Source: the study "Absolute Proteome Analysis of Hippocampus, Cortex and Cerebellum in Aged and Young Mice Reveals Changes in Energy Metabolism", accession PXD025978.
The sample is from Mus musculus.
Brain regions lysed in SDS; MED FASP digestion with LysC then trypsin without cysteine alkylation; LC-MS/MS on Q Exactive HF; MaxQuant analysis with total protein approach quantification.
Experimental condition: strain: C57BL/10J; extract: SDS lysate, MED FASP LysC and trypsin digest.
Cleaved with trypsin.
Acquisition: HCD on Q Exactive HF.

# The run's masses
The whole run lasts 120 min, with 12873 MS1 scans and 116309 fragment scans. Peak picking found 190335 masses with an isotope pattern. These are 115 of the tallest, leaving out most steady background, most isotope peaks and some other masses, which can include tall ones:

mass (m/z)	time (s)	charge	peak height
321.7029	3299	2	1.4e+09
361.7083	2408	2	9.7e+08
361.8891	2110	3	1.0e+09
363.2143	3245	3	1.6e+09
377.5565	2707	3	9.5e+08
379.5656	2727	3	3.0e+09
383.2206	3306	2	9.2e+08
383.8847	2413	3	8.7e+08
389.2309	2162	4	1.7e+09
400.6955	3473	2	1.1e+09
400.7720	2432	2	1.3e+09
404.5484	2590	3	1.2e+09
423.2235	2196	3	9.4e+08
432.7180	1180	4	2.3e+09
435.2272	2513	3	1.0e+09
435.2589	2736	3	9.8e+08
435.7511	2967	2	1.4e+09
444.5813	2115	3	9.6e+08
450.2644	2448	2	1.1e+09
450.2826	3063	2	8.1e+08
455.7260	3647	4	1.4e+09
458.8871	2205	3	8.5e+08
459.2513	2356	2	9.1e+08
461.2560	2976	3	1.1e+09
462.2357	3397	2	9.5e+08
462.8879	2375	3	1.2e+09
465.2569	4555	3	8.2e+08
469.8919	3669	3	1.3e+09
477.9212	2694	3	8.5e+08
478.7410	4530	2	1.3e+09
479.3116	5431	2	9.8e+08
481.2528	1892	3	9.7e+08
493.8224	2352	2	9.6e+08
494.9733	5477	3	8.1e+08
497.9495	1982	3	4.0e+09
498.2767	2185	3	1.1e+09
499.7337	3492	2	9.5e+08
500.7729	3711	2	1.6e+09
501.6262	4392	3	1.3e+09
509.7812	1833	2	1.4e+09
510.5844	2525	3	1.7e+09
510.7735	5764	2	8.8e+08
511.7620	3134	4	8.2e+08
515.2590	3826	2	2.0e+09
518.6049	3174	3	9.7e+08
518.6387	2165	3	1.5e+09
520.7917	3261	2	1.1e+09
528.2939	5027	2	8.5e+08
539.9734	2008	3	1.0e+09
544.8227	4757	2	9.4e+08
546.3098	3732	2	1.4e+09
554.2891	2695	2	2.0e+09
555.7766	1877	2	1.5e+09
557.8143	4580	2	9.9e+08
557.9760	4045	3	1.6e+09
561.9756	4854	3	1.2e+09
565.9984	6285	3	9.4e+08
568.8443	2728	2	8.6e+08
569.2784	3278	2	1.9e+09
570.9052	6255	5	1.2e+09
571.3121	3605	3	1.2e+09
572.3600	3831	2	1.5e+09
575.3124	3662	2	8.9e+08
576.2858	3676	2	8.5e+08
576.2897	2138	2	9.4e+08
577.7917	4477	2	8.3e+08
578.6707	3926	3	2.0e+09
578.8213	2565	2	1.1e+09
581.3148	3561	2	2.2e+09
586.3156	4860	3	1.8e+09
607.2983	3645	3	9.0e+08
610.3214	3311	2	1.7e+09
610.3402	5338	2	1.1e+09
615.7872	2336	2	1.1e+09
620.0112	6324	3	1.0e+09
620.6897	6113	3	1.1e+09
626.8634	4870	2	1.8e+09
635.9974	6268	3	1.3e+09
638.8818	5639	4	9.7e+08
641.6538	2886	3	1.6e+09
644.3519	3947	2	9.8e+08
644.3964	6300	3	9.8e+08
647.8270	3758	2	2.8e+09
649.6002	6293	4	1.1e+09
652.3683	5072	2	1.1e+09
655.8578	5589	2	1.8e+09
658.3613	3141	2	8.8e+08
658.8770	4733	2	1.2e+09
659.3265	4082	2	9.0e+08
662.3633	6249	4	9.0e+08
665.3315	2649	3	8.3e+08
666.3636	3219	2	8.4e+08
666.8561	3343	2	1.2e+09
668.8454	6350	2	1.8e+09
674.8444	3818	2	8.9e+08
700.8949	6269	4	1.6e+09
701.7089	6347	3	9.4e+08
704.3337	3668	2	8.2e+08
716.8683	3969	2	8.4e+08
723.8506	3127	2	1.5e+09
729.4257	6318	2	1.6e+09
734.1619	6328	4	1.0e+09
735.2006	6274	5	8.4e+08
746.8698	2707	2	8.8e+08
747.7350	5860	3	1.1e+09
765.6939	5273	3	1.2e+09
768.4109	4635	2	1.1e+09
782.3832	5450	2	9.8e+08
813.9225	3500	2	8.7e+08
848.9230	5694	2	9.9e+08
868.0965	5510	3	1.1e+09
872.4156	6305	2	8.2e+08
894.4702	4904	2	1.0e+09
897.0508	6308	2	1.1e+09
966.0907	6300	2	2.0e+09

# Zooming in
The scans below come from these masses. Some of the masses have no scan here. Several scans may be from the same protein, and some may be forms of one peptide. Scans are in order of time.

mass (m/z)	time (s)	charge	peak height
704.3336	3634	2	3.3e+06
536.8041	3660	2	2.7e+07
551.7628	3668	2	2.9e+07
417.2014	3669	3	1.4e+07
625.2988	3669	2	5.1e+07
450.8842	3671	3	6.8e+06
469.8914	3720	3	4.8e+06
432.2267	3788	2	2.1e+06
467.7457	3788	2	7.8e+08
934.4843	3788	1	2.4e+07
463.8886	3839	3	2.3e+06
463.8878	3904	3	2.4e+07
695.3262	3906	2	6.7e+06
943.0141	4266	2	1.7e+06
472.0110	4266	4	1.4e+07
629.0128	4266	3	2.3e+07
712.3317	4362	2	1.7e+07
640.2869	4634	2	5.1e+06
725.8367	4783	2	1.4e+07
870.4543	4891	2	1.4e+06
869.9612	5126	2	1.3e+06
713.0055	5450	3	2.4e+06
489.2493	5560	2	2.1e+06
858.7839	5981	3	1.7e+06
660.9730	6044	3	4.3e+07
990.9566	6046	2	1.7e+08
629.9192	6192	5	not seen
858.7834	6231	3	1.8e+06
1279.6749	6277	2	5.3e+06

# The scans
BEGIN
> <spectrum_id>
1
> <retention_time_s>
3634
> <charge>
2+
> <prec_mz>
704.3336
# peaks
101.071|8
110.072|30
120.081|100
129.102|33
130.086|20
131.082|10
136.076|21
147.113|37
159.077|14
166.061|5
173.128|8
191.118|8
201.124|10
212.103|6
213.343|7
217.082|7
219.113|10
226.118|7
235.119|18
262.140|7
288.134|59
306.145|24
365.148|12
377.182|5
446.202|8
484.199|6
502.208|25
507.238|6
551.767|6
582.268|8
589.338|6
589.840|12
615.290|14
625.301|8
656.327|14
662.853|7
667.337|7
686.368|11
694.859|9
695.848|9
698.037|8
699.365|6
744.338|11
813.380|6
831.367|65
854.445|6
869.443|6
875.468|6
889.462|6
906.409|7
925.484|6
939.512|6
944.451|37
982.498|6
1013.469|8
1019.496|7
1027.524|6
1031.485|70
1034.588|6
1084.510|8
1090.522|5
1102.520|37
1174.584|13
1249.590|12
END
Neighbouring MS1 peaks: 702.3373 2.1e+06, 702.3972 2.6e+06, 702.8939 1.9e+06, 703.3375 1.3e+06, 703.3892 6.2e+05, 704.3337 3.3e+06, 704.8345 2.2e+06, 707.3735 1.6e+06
Fragment annotation: Imm-H 110.072, Imm-F 120.081, y1-H2O 129.102, y1-NH3 130.086, a2 131.082, y1 147.113, b2 159.077, internal-SL-CO 173.128, internal-FA-CO 191.118, internal-SL 201.124, internal-SE 217.082, internal-FA 219.113, y2 262.140, b3-H2O 288.134, b3 306.145, y3 365.148, b4 377.182, b5-H2O 446.202, y4-H2O 484.199, y4 502.208, y9-H2O++ 507.238, y10++ 551.767, y5 615.290, y11++ 625.301, y6 744.338, y7 831.367, y8 944.451, y9-H2O 1013.469, y9 1031.485, y10-H2O 1084.510, y10 1102.520, y11 1249.590
Putative IDs:
#1 GTFASLSELHCDK (99%)

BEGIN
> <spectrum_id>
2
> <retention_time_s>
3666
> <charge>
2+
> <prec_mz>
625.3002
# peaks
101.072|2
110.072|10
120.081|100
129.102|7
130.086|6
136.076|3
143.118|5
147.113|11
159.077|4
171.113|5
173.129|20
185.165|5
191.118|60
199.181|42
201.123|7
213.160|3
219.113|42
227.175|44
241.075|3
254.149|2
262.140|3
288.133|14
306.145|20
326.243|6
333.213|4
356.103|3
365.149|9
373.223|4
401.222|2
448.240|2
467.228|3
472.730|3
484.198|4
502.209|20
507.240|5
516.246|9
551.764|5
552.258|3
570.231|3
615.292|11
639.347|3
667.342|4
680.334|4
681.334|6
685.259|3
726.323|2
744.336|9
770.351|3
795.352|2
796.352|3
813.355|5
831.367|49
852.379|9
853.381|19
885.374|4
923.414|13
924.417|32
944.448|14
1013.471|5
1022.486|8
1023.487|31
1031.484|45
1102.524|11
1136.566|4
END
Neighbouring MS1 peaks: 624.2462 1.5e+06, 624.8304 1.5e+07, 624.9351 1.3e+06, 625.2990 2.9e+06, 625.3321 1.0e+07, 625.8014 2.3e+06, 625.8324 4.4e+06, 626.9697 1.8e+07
Against scan 1, this peptide measures about 158.07 Da lighter. Recurring here: scan 1's y4, y5, y6, y7, y8, y9, y10 and y10++. Shifted by that mass: that scan's b4 to 219.113 (b2 here).
Fragment annotation: Imm-H 110.072, Imm-F 120.081, y1-H2O 129.102, y1-NH3 130.086, y1 147.113, internal-AS 159.077, internal-SL-CO 173.129, a2 191.118, internal-SL 201.123, b2 219.113, internal-HC 241.075, y2 262.140, b3-H2O 288.133, b3 306.145, internal-HCD 356.103, y3 365.149, b4-H2O 401.222, internal-SELH 467.228, y8++ 472.730, y4-H2O 484.198, y4 502.209, y9-H2O++ 507.240, y9++ 516.246, y10++ 551.764, y5 615.292, y6-H2O 726.323, y6 744.336, y7-H2O 813.355, y7 831.367, y8 944.448, y9-H2O 1013.471, y9 1031.484, y10 1102.524
Putative IDs:
#1 FASLSELHCDK (99%)

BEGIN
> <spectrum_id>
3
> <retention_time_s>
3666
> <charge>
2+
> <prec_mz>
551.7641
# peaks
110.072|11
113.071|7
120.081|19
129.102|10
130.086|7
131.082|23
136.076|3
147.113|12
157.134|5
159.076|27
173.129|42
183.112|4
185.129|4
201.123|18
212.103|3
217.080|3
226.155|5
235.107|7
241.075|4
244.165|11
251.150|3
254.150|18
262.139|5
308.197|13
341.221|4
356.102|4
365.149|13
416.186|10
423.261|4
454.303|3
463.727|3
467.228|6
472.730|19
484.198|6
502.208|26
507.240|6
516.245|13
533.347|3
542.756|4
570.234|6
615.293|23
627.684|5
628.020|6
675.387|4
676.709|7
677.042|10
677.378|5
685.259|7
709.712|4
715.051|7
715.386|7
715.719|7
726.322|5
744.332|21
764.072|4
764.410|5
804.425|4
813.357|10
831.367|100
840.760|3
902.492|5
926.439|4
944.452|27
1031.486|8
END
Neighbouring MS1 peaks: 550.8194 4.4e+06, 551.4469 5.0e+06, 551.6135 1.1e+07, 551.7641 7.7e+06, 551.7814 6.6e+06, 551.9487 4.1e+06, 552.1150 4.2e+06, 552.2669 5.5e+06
Compared with scan 2, the neutral mass is about 147.07 Da lighter. The two peak together, so the shorter may have broken off the longer in the ion source. Recurring here: scan 2's y4, y5, y6, y7, y8, y8++, y9 and y9++. Shifted by that mass: that scan's b3 to 159.076 (b2 here).
Fragment annotation: Imm-H 110.072, y1-H2O 129.102, y1-NH3 130.086, a2 131.082, y1 147.113, b2 159.076, internal-SL-CO 173.129, internal-SL-H2O 183.112, internal-SL 201.123, internal-SE 217.080, internal-HC 241.075, a3 244.165, internal-LH 251.150, b3-H2O 254.150, y2 262.139, internal-HCD 356.102, y3 365.149, y7++ 416.186, y8-H2O++ 463.727, internal-SELH 467.228, y8++ 472.730, y4-H2O 484.198, y4 502.208, y9-H2O++ 507.240, y9++ 516.245, precursor-H2O++ 542.756, y5 615.293, y6-H2O 726.322, y6 744.332, y7-H2O 813.357, y7 831.367, y8-H2O 926.439, y8 944.452, y9 1031.486
Putative IDs:
#1 ASLSELHCDK (99%)

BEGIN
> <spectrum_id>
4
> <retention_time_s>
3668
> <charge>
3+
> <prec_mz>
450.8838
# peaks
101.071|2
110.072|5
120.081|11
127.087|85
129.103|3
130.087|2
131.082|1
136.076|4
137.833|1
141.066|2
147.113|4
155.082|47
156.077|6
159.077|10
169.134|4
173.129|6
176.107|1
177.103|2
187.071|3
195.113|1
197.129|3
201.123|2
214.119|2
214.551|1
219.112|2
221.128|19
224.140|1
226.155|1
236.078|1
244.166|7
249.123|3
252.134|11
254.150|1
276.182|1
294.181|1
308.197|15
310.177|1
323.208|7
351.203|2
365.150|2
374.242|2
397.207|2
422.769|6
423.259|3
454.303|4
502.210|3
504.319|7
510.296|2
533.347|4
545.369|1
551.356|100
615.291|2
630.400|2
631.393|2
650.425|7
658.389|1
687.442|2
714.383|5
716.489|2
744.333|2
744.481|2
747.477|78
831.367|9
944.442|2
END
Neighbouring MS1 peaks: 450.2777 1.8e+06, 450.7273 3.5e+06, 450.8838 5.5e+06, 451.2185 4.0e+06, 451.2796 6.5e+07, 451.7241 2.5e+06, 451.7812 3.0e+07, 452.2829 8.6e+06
Relative to scan 1, the neutral mass is about 57.02 Da lighter. Shared peaks include that scan's y1, y3, y4, y5, y6, y7 and y8. Shifted by that mass: scan 1's b3 to 249.123 (b2 here).
Fragment annotation: Imm-H 110.072, Imm-F 120.081, y1-H2O 129.103, y1-NH3 130.087, y1 147.113, a2 221.128, b2 249.123, y3 365.150, y4 502.210, y5 615.291, y6 744.333, y7 831.367, y8 944.442
Putative IDs:
#1 TFASLSELHCDK (90%)

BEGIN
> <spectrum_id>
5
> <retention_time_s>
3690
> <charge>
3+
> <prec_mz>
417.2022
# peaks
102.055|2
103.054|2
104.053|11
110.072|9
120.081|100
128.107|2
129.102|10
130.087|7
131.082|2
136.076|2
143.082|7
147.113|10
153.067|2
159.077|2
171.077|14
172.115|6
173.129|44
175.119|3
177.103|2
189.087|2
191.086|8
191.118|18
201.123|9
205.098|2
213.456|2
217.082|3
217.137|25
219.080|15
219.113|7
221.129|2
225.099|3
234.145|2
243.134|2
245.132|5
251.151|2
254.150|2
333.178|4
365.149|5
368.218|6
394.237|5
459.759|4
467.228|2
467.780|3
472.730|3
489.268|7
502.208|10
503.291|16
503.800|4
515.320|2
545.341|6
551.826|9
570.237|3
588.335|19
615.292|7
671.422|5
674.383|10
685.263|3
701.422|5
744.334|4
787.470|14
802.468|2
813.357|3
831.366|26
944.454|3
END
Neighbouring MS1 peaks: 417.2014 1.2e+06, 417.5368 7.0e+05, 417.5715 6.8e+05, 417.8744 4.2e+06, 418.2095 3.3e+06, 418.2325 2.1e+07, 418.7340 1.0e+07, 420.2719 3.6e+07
The same neutral mass as scan 2, at another charge and at about the same time. The peaks in common include that scan's y1, y3, y4, y5, y6, y7, y8 and y8++.
Fragment annotation: Imm-E 102.055, Imm-H 110.072, Imm-F 120.081, y1-H2O 129.102, y1-NH3 130.087, y1 147.113, a2 191.118, b2 219.113, y3 365.149, internal-SELH 467.228, y8++ 472.730, y4 502.208, y5 615.292, y6 744.334, y7-H2O 813.357, y7 831.366, y8 944.454
Putative IDs:
#1 FASLSELHCDK (99%)

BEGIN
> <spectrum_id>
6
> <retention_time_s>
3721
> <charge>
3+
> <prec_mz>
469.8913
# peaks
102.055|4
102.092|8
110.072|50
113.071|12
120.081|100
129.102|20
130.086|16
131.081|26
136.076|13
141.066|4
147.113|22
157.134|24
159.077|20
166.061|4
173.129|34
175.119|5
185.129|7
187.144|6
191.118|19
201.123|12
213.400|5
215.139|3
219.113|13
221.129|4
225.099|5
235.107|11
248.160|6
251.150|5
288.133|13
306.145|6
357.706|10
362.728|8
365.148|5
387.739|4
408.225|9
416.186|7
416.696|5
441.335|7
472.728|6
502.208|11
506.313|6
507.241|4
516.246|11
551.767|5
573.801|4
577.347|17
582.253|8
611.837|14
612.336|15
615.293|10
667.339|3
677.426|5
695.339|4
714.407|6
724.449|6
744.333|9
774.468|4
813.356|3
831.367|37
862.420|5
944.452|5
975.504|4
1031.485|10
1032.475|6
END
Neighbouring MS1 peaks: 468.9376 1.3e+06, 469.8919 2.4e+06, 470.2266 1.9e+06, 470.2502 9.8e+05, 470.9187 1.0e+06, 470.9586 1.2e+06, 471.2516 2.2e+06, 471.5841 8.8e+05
The same neutral mass as scan 1, at another charge. Shared peaks include scan 1's y3, y4, y5, y6, y7, y8, y9 and y10++.
Fragment annotation: Imm-E 102.055, Imm-H 110.072, Imm-F 120.081, y1-H2O 129.102, y1-NH3 130.086, a2 131.081, b2-H2O 141.066, y1 147.113, b2 159.077, internal-SL-CO 173.129, internal-FA-CO 191.118, internal-SL 201.123, internal-FA 219.113, internal-LH 251.150, b3-H2O 288.133, b3 306.145, y3 365.148, y7++ 416.186, y8++ 472.728, y4 502.208, y9-H2O++ 507.241, y9++ 516.246, y10++ 551.767, y5 615.293, y6 744.333, y7-H2O 813.356, y7 831.367, y8 944.452, y9 1031.485
Putative IDs:
#1 GTFASLSELHCDK (99%)

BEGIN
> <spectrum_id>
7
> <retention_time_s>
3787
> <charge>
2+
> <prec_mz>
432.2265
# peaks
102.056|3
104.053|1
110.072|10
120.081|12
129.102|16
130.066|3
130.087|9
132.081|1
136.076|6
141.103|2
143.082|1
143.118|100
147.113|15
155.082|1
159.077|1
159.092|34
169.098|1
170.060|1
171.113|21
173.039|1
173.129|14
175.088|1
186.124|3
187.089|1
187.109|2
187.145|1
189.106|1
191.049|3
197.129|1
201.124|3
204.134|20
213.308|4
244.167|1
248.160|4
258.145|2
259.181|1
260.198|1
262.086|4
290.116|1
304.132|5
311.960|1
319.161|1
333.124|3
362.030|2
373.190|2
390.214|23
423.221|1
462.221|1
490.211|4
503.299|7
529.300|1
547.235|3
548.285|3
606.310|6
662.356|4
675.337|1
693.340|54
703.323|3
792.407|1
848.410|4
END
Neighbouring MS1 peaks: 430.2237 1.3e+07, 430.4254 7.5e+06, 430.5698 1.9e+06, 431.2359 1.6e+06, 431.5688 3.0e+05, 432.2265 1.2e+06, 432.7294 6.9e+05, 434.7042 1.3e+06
Fragment annotation: y1-H2O 129.102, y1-NH3 130.087, a2 143.118, y1 147.113, Imm-W 159.092, b2 171.113, internal-SC-H2O 173.039, y2-H2O 186.124, y2-NH3 187.109, internal-SC 191.049, y2 204.134, b3 258.145, internal-VSC 290.116, internal-SCL 304.132, y3-NH3 373.190, y3 390.214, precursor-H2O++ 423.221, internal-SCLW 490.211, y4 503.299, y5 606.310, y6 693.340, y7 792.407
Putative IDs:
#1 AVSCLWGK (99%)

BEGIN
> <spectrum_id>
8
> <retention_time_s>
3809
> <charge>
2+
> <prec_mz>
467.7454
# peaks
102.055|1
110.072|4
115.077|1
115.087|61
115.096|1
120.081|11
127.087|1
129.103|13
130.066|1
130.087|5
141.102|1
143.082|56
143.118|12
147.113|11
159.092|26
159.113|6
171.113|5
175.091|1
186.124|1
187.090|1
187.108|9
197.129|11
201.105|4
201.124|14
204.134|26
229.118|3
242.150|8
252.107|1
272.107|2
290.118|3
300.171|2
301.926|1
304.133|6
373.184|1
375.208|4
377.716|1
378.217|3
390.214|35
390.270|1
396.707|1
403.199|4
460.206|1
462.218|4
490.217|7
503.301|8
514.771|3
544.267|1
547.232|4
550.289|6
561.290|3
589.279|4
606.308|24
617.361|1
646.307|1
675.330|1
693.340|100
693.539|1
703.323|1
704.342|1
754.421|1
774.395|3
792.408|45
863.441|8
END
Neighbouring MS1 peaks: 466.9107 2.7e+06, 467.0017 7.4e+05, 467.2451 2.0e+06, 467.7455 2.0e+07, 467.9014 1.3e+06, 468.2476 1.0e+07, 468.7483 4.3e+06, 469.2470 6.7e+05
Against scan 7, the neutral mass is about 71.04 Da heavier. The two peak together, so the shorter may have broken off the longer in the ion source. Recurring here: that scan's y1, y2, y3, y4, y5, y6 and y7. Moved by the same mass: that scan's b2 to 242.150 (b3 here).
Fragment annotation: a2 115.087, y1-H2O 129.103, y1-NH3 130.087, b2 143.082, internal-AV-CO 143.118, y1 147.113, Imm-W 159.092, internal-AV 171.113, y2-H2O 186.124, y2-NH3 187.108, y2 204.134, b3 242.150, internal-VSC-H2O 272.107, internal-VSC 290.118, internal-LW 300.171, internal-SCL 304.133, y3-NH3 373.184, y3 390.214, y7++ 396.707, internal-VSCL 403.199, y4 503.301, y5-NH3 589.279, y5 606.308, y6-H2O 675.330, y6 693.340, y7-H2O 774.395, y7 792.408, y8 863.441
Putative IDs:
#1 AAVSCLWGK (99%)

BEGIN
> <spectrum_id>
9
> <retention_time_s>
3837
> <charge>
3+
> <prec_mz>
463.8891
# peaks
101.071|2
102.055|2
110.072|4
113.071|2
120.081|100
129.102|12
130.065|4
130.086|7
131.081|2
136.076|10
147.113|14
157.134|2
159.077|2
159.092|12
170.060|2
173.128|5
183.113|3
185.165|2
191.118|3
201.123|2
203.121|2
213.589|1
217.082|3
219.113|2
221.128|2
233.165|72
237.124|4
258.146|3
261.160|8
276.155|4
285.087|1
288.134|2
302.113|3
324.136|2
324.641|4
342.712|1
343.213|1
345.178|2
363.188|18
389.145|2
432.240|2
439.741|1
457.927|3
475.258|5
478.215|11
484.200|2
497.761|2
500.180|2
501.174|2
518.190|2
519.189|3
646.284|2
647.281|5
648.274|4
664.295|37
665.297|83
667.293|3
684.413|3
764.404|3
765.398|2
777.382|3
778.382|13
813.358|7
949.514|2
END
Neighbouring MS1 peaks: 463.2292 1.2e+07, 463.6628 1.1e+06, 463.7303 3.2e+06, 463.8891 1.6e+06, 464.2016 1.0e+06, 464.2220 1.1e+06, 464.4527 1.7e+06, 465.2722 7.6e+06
Fragment annotation: Imm-E 102.055, Imm-H 110.072, Imm-F 120.081, y1-H2O 129.102, y1-NH3 130.086, a2 131.081, y1 147.113, b2 159.077, b3-H2O 288.134, y4 484.200, y7 813.358
Putative IDs:
#1 GTFASLSELHCD(-h2o)K (25%)
#2 another sequence or form (75%)

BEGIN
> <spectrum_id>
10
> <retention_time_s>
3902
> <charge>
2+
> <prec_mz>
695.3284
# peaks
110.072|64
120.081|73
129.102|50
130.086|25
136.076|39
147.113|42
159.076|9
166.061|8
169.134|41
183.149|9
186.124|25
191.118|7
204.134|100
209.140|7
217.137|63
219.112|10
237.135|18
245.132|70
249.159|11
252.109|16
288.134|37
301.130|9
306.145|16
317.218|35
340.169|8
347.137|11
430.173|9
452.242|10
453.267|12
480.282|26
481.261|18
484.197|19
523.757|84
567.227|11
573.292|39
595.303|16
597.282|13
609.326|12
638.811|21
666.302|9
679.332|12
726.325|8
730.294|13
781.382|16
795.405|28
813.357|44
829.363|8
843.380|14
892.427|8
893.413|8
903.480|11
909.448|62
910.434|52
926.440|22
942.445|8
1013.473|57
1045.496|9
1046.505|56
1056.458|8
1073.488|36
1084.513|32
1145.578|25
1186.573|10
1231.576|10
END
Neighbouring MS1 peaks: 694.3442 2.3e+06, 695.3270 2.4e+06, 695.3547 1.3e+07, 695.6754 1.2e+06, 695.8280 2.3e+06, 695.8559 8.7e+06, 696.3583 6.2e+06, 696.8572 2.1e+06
Relative to scan 6, this peptide measures about 18.01 Da lighter. Recurring here: scan 6's b2, b3 and y1. Moved by the same mass: scan 6's y3 to 347.137, y4 to 484.197, y5 to 597.282, y6 to 726.325, y7 to 813.357.
Fragment annotation: Imm-H 110.072, Imm-F 120.081, y1-H2O 129.102, y1-NH3 130.086, y1 147.113, b2 159.076, b3-H2O 288.134, b3 306.145, y3 347.137, y4 484.197, y5 597.282, y6 726.325, y7 813.357, y8 926.440, y9 1013.473, y10 1084.513, y11 1231.576
Putative IDs:
#1 GTFASLSELHCD(-h2o)K (85%)
#2 another sequence or form (15%)

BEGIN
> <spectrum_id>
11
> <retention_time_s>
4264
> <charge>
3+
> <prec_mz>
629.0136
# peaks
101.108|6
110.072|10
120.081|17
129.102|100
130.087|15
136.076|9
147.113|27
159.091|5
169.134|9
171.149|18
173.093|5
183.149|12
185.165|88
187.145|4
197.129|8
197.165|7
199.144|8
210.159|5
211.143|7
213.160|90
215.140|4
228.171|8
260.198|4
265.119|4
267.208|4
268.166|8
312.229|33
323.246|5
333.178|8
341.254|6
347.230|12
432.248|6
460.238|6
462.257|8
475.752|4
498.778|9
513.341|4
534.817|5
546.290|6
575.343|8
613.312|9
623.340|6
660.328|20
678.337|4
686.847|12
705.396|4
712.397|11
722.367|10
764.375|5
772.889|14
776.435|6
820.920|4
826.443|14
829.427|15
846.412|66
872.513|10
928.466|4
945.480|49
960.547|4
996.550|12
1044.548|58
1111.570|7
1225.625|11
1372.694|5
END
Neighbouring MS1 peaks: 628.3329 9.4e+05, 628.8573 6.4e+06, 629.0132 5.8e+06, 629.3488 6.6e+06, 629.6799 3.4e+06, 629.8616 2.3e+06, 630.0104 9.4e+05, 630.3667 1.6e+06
Fragment annotation: a1 101.108, Imm-H 110.072, Imm-F 120.081, y1-H2O 129.102, y1-NH3 130.087, y1 147.113, b2-H2O 210.159, b2-NH3 211.143, b2 228.171, y2 260.198, b3-H2O 323.246, b3 341.254, y3 347.230, y4 462.257, y9++ 498.778, b5 513.341, y5 575.343, y11++ 613.312, precursor-NH3+++ 623.340, y12-NH3++ 678.337, y12++ 686.847, y6 712.397, y13++ 722.367, y14-NH3++ 764.375, y14++ 772.889, y15-NH3++ 820.920, y7 826.443, y15++ 829.427, y9 996.550, y10 1111.570, y11 1225.625, y12 1372.694
Putative IDs:
#1 KVITAFNDGLNHLDSLK (99%)

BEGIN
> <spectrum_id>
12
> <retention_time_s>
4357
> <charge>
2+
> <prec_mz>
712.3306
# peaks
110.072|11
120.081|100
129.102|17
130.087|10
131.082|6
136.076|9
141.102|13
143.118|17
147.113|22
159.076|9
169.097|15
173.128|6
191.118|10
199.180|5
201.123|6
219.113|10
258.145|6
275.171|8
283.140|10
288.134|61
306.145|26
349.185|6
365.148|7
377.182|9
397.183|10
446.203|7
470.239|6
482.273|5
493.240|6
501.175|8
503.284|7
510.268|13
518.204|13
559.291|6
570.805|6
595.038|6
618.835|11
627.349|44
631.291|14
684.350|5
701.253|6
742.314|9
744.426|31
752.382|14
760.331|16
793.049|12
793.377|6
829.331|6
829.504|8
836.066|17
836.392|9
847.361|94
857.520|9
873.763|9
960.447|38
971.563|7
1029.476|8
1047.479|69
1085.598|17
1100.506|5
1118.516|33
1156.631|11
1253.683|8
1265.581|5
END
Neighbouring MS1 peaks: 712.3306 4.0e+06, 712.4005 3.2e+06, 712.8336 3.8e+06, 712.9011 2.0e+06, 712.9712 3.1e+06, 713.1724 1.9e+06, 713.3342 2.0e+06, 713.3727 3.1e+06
Compared with scan 1, this peptide measures about 15.99 Da heavier. The peaks in common include scan 1's b2, b3, b4, y1 and y3. Moved by the same mass: scan 1's y4 to 518.204, y5 to 631.291, y6 to 760.331, y7 to 847.361, y8 to 960.447.
Fragment annotation: Imm-H 110.072, Imm-F 120.081, y1-H2O 129.102, y1-NH3 130.087, a2 131.082, y1 147.113, b2 159.076, internal-SL-CO 173.128, internal-FA-CO 191.118, internal-SL 201.123, internal-FA 219.113, b3-H2O 288.134, b3 306.145, a4 349.185, y3 365.148, b4 377.182, b5-H2O 446.203, y4-NH3 501.175, y4 518.204, b6-H2O 559.291, y5 631.291, y6-H2O 742.314, y6 760.331, b8 793.377, y7 847.361, y8 960.447, y9-H2O 1029.476, y9 1047.479, y10-H2O 1100.506, y10 1118.516, y11 1265.581
Putative IDs:
#1 GTFASLSELH(ox)CDK (90%)

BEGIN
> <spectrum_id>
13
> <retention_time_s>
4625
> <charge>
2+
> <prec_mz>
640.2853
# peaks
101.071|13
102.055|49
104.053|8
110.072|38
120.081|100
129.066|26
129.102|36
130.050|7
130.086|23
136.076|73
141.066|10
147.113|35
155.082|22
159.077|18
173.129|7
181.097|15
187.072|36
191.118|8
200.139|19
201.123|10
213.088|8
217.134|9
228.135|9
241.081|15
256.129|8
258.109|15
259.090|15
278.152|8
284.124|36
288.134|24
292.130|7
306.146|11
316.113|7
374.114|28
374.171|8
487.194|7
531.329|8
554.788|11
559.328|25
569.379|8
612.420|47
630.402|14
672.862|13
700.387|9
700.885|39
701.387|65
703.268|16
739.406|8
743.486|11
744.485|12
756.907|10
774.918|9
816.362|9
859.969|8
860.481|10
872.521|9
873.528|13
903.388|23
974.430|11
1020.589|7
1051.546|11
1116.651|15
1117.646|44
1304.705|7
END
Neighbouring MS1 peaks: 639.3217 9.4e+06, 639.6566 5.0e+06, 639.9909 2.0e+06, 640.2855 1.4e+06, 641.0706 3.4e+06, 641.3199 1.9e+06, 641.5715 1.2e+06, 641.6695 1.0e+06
Against scan 6, this peptide measures about 128.10 Da lighter. The peaks in common include that scan's b2 and b3. Shifted by that mass: scan 6's y4 to 374.114 (y3 here), y5 to 487.194 (y4 here), y7 to 703.268 (y6 here), y8 to 816.362 (y7 here), y9 to 903.388 (y8 here).
Fragment annotation: Imm-E 102.055, Imm-H 110.072, Imm-F 120.081, b2-H2O 141.066, b2 159.077, a3 278.152, b3-H2O 288.134, b3 306.146, y3 374.114, y4 487.194, y6 703.268, y7 816.362, y8 903.388, y9 974.430
Putative IDs:
#1 GTFASLSELHCD (99%)

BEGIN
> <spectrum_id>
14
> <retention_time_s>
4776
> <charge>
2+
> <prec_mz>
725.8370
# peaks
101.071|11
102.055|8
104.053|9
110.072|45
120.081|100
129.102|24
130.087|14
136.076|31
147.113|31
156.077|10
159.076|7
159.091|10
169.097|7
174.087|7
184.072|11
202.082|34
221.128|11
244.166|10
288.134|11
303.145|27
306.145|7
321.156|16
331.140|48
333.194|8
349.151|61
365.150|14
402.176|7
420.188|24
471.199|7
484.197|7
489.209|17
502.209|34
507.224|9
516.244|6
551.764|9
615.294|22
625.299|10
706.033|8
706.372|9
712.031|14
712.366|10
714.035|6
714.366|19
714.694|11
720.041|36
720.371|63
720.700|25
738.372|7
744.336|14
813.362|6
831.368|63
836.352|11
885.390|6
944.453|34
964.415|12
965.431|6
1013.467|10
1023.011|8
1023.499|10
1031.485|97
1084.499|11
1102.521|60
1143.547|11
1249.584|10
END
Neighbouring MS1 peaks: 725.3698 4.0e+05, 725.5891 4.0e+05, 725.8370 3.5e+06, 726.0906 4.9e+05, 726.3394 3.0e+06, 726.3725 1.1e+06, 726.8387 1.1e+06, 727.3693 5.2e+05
Against scan 1, this peptide measures about 43.01 Da heavier. Shared peaks include scan 1's y6, y7, y8, y9, y10, y10++, y11 and y11++. Moved by the same mass: that scan's b2 to 202.082, b3 to 349.151, b4 to 420.188.
Fragment annotation: Imm-E 102.055, Imm-H 110.072, Imm-F 120.081, y1-H2O 129.102, y1-NH3 130.087, y1 147.113, internal-AS 159.076, a2 174.087, b2-H2O 184.072, b2 202.082, internal-FAS-H2O 288.134, internal-FAS 306.145, a3 321.156, b3-H2O 331.140, b3 349.151, y3 365.150, b4-H2O 402.176, b4 420.188, y4-H2O 484.197, b5-H2O 489.209, y4 502.209, b5 507.224, y9++ 516.244, y10++ 551.764, y5 615.294, y11++ 625.299, y6 744.336, y7-H2O 813.362, y7 831.368, y8 944.453, y9-H2O 1013.467, y9 1031.485, y10 1102.521, y11 1249.584
Putative IDs:
#1 (carb)-GTFASLSELHCDK (85%)
#2 another sequence or form (15%)

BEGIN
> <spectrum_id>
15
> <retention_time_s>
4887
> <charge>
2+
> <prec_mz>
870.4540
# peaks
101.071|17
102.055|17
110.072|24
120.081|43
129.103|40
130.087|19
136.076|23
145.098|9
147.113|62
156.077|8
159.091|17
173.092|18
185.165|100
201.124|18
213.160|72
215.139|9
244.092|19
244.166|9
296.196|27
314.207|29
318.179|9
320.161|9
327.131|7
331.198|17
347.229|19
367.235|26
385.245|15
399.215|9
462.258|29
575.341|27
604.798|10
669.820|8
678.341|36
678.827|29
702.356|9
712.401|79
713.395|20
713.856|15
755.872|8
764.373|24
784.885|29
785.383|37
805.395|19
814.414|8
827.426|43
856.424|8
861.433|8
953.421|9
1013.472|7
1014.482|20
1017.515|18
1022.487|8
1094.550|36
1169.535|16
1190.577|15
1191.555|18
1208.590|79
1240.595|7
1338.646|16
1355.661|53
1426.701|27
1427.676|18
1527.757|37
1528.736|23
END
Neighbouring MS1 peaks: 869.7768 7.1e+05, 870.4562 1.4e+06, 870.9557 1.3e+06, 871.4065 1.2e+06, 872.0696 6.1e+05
Against scan 11, the neutral mass is about 145.13 Da lighter. Recurring here: that scan's y1, y3, y4, y5 and y6.
Fragment annotation: Imm-H 110.072, Imm-F 120.081, y1-H2O 129.103, y1-NH3 130.087, internal-TA-CO 145.098, y1 147.113, internal-TA 173.092, a2 185.165, internal-SL 201.124, b2 213.160, internal-IT 215.139, b3-H2O 296.196, b3 314.207, internal-TAF 320.161, y3 347.229, b4-H2O 367.235, b4 385.245, y4 462.258, y5 575.341, y11++ 604.798, y12-NH3++ 669.820, y12++ 678.341, y6 712.401, y13++ 713.856, y14-NH3++ 755.872, y14++ 764.373, y10 1094.550, y11-H2O 1190.577, y11-NH3 1191.555, y11 1208.590, y12-NH3 1338.646, y12 1355.661, y13 1426.701, y14 1527.757
Putative IDs:
#1 VITAFNDGLN(-nh3)HLDSLK (70%)
#2 another sequence or form (30%)

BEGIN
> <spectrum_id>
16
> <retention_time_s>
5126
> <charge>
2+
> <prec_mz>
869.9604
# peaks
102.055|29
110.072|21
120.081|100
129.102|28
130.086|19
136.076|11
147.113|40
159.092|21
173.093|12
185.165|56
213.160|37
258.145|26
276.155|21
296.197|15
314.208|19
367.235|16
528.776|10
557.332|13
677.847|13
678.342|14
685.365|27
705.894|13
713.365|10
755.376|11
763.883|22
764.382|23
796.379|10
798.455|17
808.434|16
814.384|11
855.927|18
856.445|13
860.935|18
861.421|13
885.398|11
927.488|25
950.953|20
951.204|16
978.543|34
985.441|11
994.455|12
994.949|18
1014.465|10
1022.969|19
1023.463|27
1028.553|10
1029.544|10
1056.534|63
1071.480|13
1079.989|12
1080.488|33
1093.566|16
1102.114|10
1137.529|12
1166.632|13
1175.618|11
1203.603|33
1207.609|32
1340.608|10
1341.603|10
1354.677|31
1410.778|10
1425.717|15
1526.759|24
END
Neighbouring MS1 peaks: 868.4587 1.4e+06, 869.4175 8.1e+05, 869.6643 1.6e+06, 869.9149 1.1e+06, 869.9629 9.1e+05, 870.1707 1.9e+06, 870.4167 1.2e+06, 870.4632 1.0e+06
Fragment annotation: Imm-H 110.072, Imm-F 120.081, y1-H2O 129.102, y1-NH3 130.086, y1 147.113, internal-TA 173.093, a2 185.165, b2 213.160, b3-H2O 296.197, b3 314.208, b4-H2O 367.235, y5 557.332, y12++ 677.847, y13++ 713.365, y14-NH3++ 755.376, y14++ 763.883, y14++ isotope 764.382, y7 808.434, y9 978.543, y10 1093.566, y11 1207.609, y12 1354.677, y13 1425.717, y14 1526.759
Putative IDs:
#1 VITAFNDGLNHLD(-h2o)SLK (65%)
#2 VITAFNDGLNHLDS(-h2o)LK (20%)
#3 another sequence or form (15%)
The doubt is over which residue is modified.

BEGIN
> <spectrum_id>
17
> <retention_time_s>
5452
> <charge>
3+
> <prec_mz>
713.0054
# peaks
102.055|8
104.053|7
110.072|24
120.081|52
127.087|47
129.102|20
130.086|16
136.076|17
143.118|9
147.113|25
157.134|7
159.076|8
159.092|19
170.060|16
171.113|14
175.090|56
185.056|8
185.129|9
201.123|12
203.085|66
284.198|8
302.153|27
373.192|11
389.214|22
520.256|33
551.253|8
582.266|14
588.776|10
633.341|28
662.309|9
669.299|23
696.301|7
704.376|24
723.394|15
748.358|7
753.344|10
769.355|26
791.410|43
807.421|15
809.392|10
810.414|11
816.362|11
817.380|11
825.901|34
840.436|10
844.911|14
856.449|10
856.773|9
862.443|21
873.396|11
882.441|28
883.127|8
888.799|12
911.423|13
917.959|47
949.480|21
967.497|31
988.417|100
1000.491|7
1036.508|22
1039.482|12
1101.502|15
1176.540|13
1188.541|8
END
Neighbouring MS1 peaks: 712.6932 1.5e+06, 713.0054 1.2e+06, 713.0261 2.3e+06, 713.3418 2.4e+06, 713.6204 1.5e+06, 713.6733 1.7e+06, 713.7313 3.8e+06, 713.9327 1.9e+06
Fragment annotation: Imm-M 104.053, Imm-F 120.081, y1-H2O 129.102, y1-NH3 130.086, Imm-Y 136.076, y1 147.113, internal-AI-CO 157.134, internal-SA 159.076, internal-AI 185.129, y2-NH3 201.123, internal-IMG 302.153, internal-AIMG 373.192, y4 389.214, y5 520.256, b9++ 551.253, b4 582.266, y6 633.341, b5 669.299, y7 704.376, y8 791.410, b6 816.362, y9 862.443, b7 873.396, y10 949.480, b8 988.417, y11 1036.508, b9 1101.502, b10 1188.541
Putative IDs:
#1 RYFDSFGDLSSASAIMGNAK (99%)

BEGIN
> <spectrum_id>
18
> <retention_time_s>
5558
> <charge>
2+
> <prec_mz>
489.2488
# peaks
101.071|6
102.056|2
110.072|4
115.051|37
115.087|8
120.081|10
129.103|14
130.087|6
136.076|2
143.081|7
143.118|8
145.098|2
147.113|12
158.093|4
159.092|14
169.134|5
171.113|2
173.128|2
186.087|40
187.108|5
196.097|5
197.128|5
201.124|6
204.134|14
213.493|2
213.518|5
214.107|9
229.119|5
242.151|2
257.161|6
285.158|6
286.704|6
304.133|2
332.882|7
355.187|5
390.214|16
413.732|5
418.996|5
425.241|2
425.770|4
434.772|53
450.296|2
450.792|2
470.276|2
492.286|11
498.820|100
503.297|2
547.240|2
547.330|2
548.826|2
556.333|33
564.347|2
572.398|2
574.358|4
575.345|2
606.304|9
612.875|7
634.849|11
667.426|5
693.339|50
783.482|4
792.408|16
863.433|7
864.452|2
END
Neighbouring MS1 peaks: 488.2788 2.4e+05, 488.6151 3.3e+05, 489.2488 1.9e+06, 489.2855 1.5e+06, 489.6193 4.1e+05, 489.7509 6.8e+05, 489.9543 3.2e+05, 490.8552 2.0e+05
Compared with scan 8, the neutral mass is about 43.01 Da heavier. Shared peaks include scan 8's y1, y2, y3, y4, y5, y6 and y7. Shifted by that mass: scan 8's b2 to 186.087, b3 to 285.158.
Fragment annotation: b1 115.051, y1-H2O 129.103, y1-NH3 130.087, y1 147.113, a2 158.093, Imm-W 159.092, b2 186.087, y2-NH3 187.108, y2 204.134, a3 257.161, b3 285.158, internal-SCL 304.133, y3 390.214, y4 503.297, y5 606.304, y6 693.339, y7 792.408
Putative IDs:
#1 (carb)-AAVSCLWGK (85%)
#2 another sequence or form (15%)

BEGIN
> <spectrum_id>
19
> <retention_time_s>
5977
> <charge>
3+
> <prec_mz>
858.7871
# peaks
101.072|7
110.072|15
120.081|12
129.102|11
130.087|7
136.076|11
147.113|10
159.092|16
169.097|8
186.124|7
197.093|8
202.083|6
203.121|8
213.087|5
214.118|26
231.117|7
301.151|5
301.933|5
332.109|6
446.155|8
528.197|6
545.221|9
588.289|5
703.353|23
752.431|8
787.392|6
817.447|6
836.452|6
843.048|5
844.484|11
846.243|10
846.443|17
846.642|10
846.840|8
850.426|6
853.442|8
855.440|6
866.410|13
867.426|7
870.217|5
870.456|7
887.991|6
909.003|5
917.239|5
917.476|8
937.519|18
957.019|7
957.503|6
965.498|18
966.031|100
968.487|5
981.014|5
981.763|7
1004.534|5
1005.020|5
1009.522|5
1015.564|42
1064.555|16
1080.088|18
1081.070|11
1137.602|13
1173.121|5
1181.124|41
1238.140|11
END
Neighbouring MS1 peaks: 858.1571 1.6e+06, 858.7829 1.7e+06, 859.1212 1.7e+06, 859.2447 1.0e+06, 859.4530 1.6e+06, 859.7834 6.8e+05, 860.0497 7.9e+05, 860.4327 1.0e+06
Fragment annotation: Imm-Q 101.072, Imm-Y 136.076, Imm-W 159.092, a2 186.124, b2-NH3 197.093, internal-NS 202.083, b2 214.118, b3 301.151, internal-SDE 332.109, internal-NSDE 446.155, b5-NH3 528.197, b5 545.221, y4-H2O 588.289, y5 703.353, y12++ 752.431, y14++ 844.484, b17-NH3++ 846.443, y6 866.410, y15++ 909.003, y16++ 937.519, y17-H2O++ 957.019, y7 965.498, y17++ 966.031, y18++ 1015.564, y8 1064.555, y19++ 1080.088, y20++ 1137.602, y21++ 1181.124, y22++ 1238.140
Putative IDs:
#1 VNSDEVGGEALGRLLVVYPW(ox)TQR (55%)
#2 VNSDEVGGEALGRLLVVYP(ox)WTQR (15%)
#3 another sequence or form (30%)
The doubt is over which residue is modified.

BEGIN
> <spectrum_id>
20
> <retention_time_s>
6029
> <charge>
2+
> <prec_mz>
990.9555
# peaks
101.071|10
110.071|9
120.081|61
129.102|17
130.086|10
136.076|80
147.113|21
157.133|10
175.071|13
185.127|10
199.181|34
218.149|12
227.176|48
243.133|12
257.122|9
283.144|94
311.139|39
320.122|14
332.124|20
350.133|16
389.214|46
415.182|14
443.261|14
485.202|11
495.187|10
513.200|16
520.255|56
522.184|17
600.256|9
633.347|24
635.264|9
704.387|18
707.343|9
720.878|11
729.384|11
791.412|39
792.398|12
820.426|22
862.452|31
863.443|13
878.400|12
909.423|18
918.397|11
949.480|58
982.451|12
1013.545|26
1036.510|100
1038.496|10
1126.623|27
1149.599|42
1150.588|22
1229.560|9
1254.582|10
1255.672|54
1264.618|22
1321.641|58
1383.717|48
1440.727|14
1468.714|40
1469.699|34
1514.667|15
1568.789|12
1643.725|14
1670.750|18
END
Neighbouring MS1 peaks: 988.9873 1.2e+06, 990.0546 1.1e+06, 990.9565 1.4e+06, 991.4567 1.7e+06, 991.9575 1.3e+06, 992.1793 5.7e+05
Against scan 17, this peptide measures about 156.10 Da lighter. Recurring here: scan 17's y4, y5, y6, y7, y8, y9, y10 and y11. Moved by the same mass: that scan's b5 to 513.200 (b4 here).
Fragment annotation: Imm-F 120.081, y1-H2O 129.102, y1-NH3 130.086, Imm-Y 136.076, y1 147.113, internal-AI-CO 157.133, internal-SS 175.071, internal-AI 185.127, y2 218.149, a2 283.144, b2 311.139, internal-FGD 320.122, internal-FDS-H2O 332.124, internal-FDS 350.133, y4 389.214, a4 485.202, b4-H2O 495.187, b4 513.200, y5 520.255, y6 633.347, y7 704.387, y8 791.412, y9 862.452, y18++ 909.423, y10 949.480, precursor-NH3++ 982.451, y11 1036.510, y12 1149.599, y13 1264.618, y14 1321.641, y15 1468.714, y17 1670.750
Putative IDs:
#1 YFDSFGDLSSASAIMGNAK (99%)

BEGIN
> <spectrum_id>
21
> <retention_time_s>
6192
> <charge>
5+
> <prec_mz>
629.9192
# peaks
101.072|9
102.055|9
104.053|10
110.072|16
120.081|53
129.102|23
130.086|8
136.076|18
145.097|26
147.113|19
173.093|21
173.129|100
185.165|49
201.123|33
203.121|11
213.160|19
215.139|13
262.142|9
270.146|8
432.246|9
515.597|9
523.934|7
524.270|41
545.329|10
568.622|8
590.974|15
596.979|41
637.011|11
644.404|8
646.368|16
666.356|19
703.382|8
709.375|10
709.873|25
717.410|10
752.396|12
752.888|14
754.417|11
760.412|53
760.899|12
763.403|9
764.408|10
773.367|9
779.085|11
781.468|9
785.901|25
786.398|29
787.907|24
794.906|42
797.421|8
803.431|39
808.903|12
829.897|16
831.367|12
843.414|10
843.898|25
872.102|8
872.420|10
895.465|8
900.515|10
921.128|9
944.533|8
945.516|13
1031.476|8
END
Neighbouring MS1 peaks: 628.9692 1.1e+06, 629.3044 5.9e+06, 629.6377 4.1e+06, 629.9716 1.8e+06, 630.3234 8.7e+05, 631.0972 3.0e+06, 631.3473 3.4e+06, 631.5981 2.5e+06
Compared with scan 1, this peptide measures about 1737.91 Da heavier. Shared peaks include scan 1's y1, y2, y7 and y9.
Fragment annotation: Imm-E 102.055, Imm-H 110.072, Imm-F 120.081, y1-H2O 129.102, y1-NH3 130.086, y1 147.113, a2 185.165, b2 213.160, y2 262.142, b6 646.368, y7 831.367, y24+++ 872.102, y25+++ 921.128, y9 1031.476
Putative IDs:
#1 VITAFNDGLNHLDSLKGTFASLSELHCDK (85%)
#2 another sequence or form (15%)

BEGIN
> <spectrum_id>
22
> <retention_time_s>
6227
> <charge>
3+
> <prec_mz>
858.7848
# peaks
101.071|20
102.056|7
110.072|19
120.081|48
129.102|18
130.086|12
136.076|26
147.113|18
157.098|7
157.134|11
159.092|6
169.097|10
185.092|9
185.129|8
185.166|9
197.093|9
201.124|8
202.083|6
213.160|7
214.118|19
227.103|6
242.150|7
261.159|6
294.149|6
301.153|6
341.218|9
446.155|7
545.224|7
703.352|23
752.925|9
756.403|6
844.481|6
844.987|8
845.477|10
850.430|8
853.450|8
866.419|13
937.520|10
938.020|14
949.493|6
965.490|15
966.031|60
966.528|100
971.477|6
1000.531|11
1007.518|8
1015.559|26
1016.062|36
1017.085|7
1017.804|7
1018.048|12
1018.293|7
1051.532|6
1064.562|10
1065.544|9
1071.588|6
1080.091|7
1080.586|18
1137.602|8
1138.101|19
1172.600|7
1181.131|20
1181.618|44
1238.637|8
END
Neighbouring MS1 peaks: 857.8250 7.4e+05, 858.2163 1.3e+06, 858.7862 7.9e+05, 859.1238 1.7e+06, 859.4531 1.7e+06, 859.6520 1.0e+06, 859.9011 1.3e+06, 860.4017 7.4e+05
Fragment annotation: Imm-Q 101.071, Imm-E 102.056, Imm-Y 136.076, Imm-W 159.092, b2-NH3 197.093, b2 214.118, internal-ALG 242.150, b3 301.153, internal-NSDE 446.155, b5 545.224, y5 703.352, y14++ 844.481, y14++ isotope 844.987, y6 866.419, y16++ 937.520, y16++ isotope 938.020, y7 965.490, y17++ 966.031, y17++ isotope 966.528, y18++ 1015.559, y18++ isotope 1016.062, y8 1064.562, y19-NH3++ 1071.588, y19++ 1080.091, y19++ isotope 1080.586, y20++ 1137.602, y20++ isotope 1138.101, y21-NH3++ 1172.600, y21++ 1181.131
Putative IDs:
#1 VNSDEVGGEALGRLLVVYPW(ox)TQR (50%)
#2 VNSDEVGGEALGRLLVVYP(ox)WTQR (25%)
#3 another sequence or form (25%)
The doubt is over which residue is modified.

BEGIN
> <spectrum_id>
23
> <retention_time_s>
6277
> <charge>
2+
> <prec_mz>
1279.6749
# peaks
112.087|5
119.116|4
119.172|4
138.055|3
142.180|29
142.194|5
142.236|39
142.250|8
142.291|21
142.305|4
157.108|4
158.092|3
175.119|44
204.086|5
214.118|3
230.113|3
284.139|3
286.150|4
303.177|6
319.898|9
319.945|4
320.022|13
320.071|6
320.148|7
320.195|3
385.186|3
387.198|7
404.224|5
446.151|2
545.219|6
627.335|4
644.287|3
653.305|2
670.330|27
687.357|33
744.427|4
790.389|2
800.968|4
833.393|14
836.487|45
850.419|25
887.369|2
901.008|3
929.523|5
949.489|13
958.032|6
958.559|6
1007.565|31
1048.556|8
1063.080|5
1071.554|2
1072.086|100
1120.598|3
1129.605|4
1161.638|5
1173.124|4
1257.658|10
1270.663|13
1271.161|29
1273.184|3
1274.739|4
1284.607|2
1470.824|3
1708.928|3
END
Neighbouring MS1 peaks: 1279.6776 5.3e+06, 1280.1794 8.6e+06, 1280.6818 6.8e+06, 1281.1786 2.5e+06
Fragment annotation: Imm-R-NH3 112.087, y1-H2O 157.108, y1-NH3 158.092, y1 175.119, b2 214.118, internal-TQ 230.113, internal-PW 284.139, y2-NH3 286.150, y2 303.177, internal-PWT 385.186, y3-NH3 387.198, y3 404.224, internal-NSDE 446.151, b5 545.219, b6 644.287, y5-NH3 670.330, y5 687.357, y12++ 744.427, y13++ 800.968, y6-NH3 833.393, y14++ 836.487, y6 850.419, b9 887.369, y15++ 901.008, y16++ 929.523, y7 949.489, y17++ 958.032, y18++ 1007.565, y8 1048.556, y19-H2O++ 1063.080, y19++ 1072.086, y20-H2O++ 1120.598, y20++ 1129.605, y9 1161.638, y21++ 1173.124, precursor-H2O++ 1270.663, precursor-NH3++ 1271.161, b13 1284.607, y12-NH3 1470.824, b17 1708.928
Putative IDs:
#1 VNSDEVGGEALGRLLVVYPWTQR (99%)

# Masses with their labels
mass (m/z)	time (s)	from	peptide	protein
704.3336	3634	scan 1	GTFASLSELHCDK	Hbb-b1 (or a close relative)
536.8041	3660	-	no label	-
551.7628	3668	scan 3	ASLSELHCDK	Hbb-b1 (or a close relative)
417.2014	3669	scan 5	FASLSELHCDK	Hbb-b1 (or a close relative)
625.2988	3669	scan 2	FASLSELHCDK	Hbb-b1 (or a close relative)
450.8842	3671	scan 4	TFASLSELHCDK	Hbb-b1 (or a close relative)
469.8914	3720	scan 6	GTFASLSELHCDK	Hbb-b1 (or a close relative)
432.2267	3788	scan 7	AVSCLWGK	Hbb-b1 (or a close relative)
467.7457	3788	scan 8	AAVSCLWGK	Hbb-b1 (or a close relative)
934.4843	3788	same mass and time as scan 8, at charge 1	AAVSCLWGK	Hbb-b1 (or a close relative)
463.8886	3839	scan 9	GTFASLSELHCD(-h2o)K (only a guess)	Hbb-b1 (or a close relative), if the peptide is right
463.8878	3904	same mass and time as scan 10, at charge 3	GTFASLSELHCD(-h2o)K	Hbb-b1 (or a close relative)
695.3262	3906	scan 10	GTFASLSELHCD(-h2o)K	Hbb-b1 (or a close relative)
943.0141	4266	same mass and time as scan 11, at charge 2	KVITAFNDGLNHLDSLK	Hbb-b1 (or a close relative)
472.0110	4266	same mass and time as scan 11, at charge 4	KVITAFNDGLNHLDSLK	Hbb-b1 (or a close relative)
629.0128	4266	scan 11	KVITAFNDGLNHLDSLK	Hbb-b1 (or a close relative)
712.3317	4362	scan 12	GTFASLSELH(ox)CDK	Hbb-b1 (or a close relative)
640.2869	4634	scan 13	GTFASLSELHCD	Hbb-b1 (or a close relative)
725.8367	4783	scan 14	(carb)-GTFASLSELHCDK	Hbb-b1 (or a close relative)
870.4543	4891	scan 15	VITAFNDGLN(-nh3)HLDSLK (uncertain)	Hbb-b1 (or a close relative), if the peptide is right
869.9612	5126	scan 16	VITAFNDGLNHLD(-h2o)SLK (site uncertain)	Hbb-b1 (or a close relative)
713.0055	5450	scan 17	RYFDSFGDLSSASAIMGNAK	Hbb-b1 (or a close relative)
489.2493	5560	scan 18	(carb)-AAVSCLWGK	Hbb-b1 (or a close relative)
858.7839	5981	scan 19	VNSDEVGGEALGRLLVVYPW(ox)TQR (uncertain)	Hbb-b1 (or a close relative), if the peptide is right
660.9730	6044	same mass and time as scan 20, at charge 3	YFDSFGDLSSASAIMGNAK	Hbb-b1 (or a close relative)
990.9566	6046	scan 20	YFDSFGDLSSASAIMGNAK	Hbb-b1 (or a close relative)
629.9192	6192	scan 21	VITAFNDGLNHLDSLKGTFASLSELHCDK	Hbb-b1 (or a close relative)
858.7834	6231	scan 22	VNSDEVGGEALGRLLVVYPW(ox)TQR (only a guess)	Hbb-b1 (or a close relative), if the peptide is right
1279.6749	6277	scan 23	VNSDEVGGEALGRLLVVYPWTQR	Hbb-b1 (or a close relative)

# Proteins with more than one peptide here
- Scans 1, 2, 3, 4, 5, 6, 7, 8, 10, 11, 12, 13, 14, 16, 17, 18, 20, 21 and 23: 13 peptides of Hemoglobin subunit beta-1 (Hbb-b1, P02088). These scans cover residues 10-60 and 67-96 of its 147 residues. 5 of the peptides could also come from a close relative. Scans 9, 15, 19 and 22 may belong here too.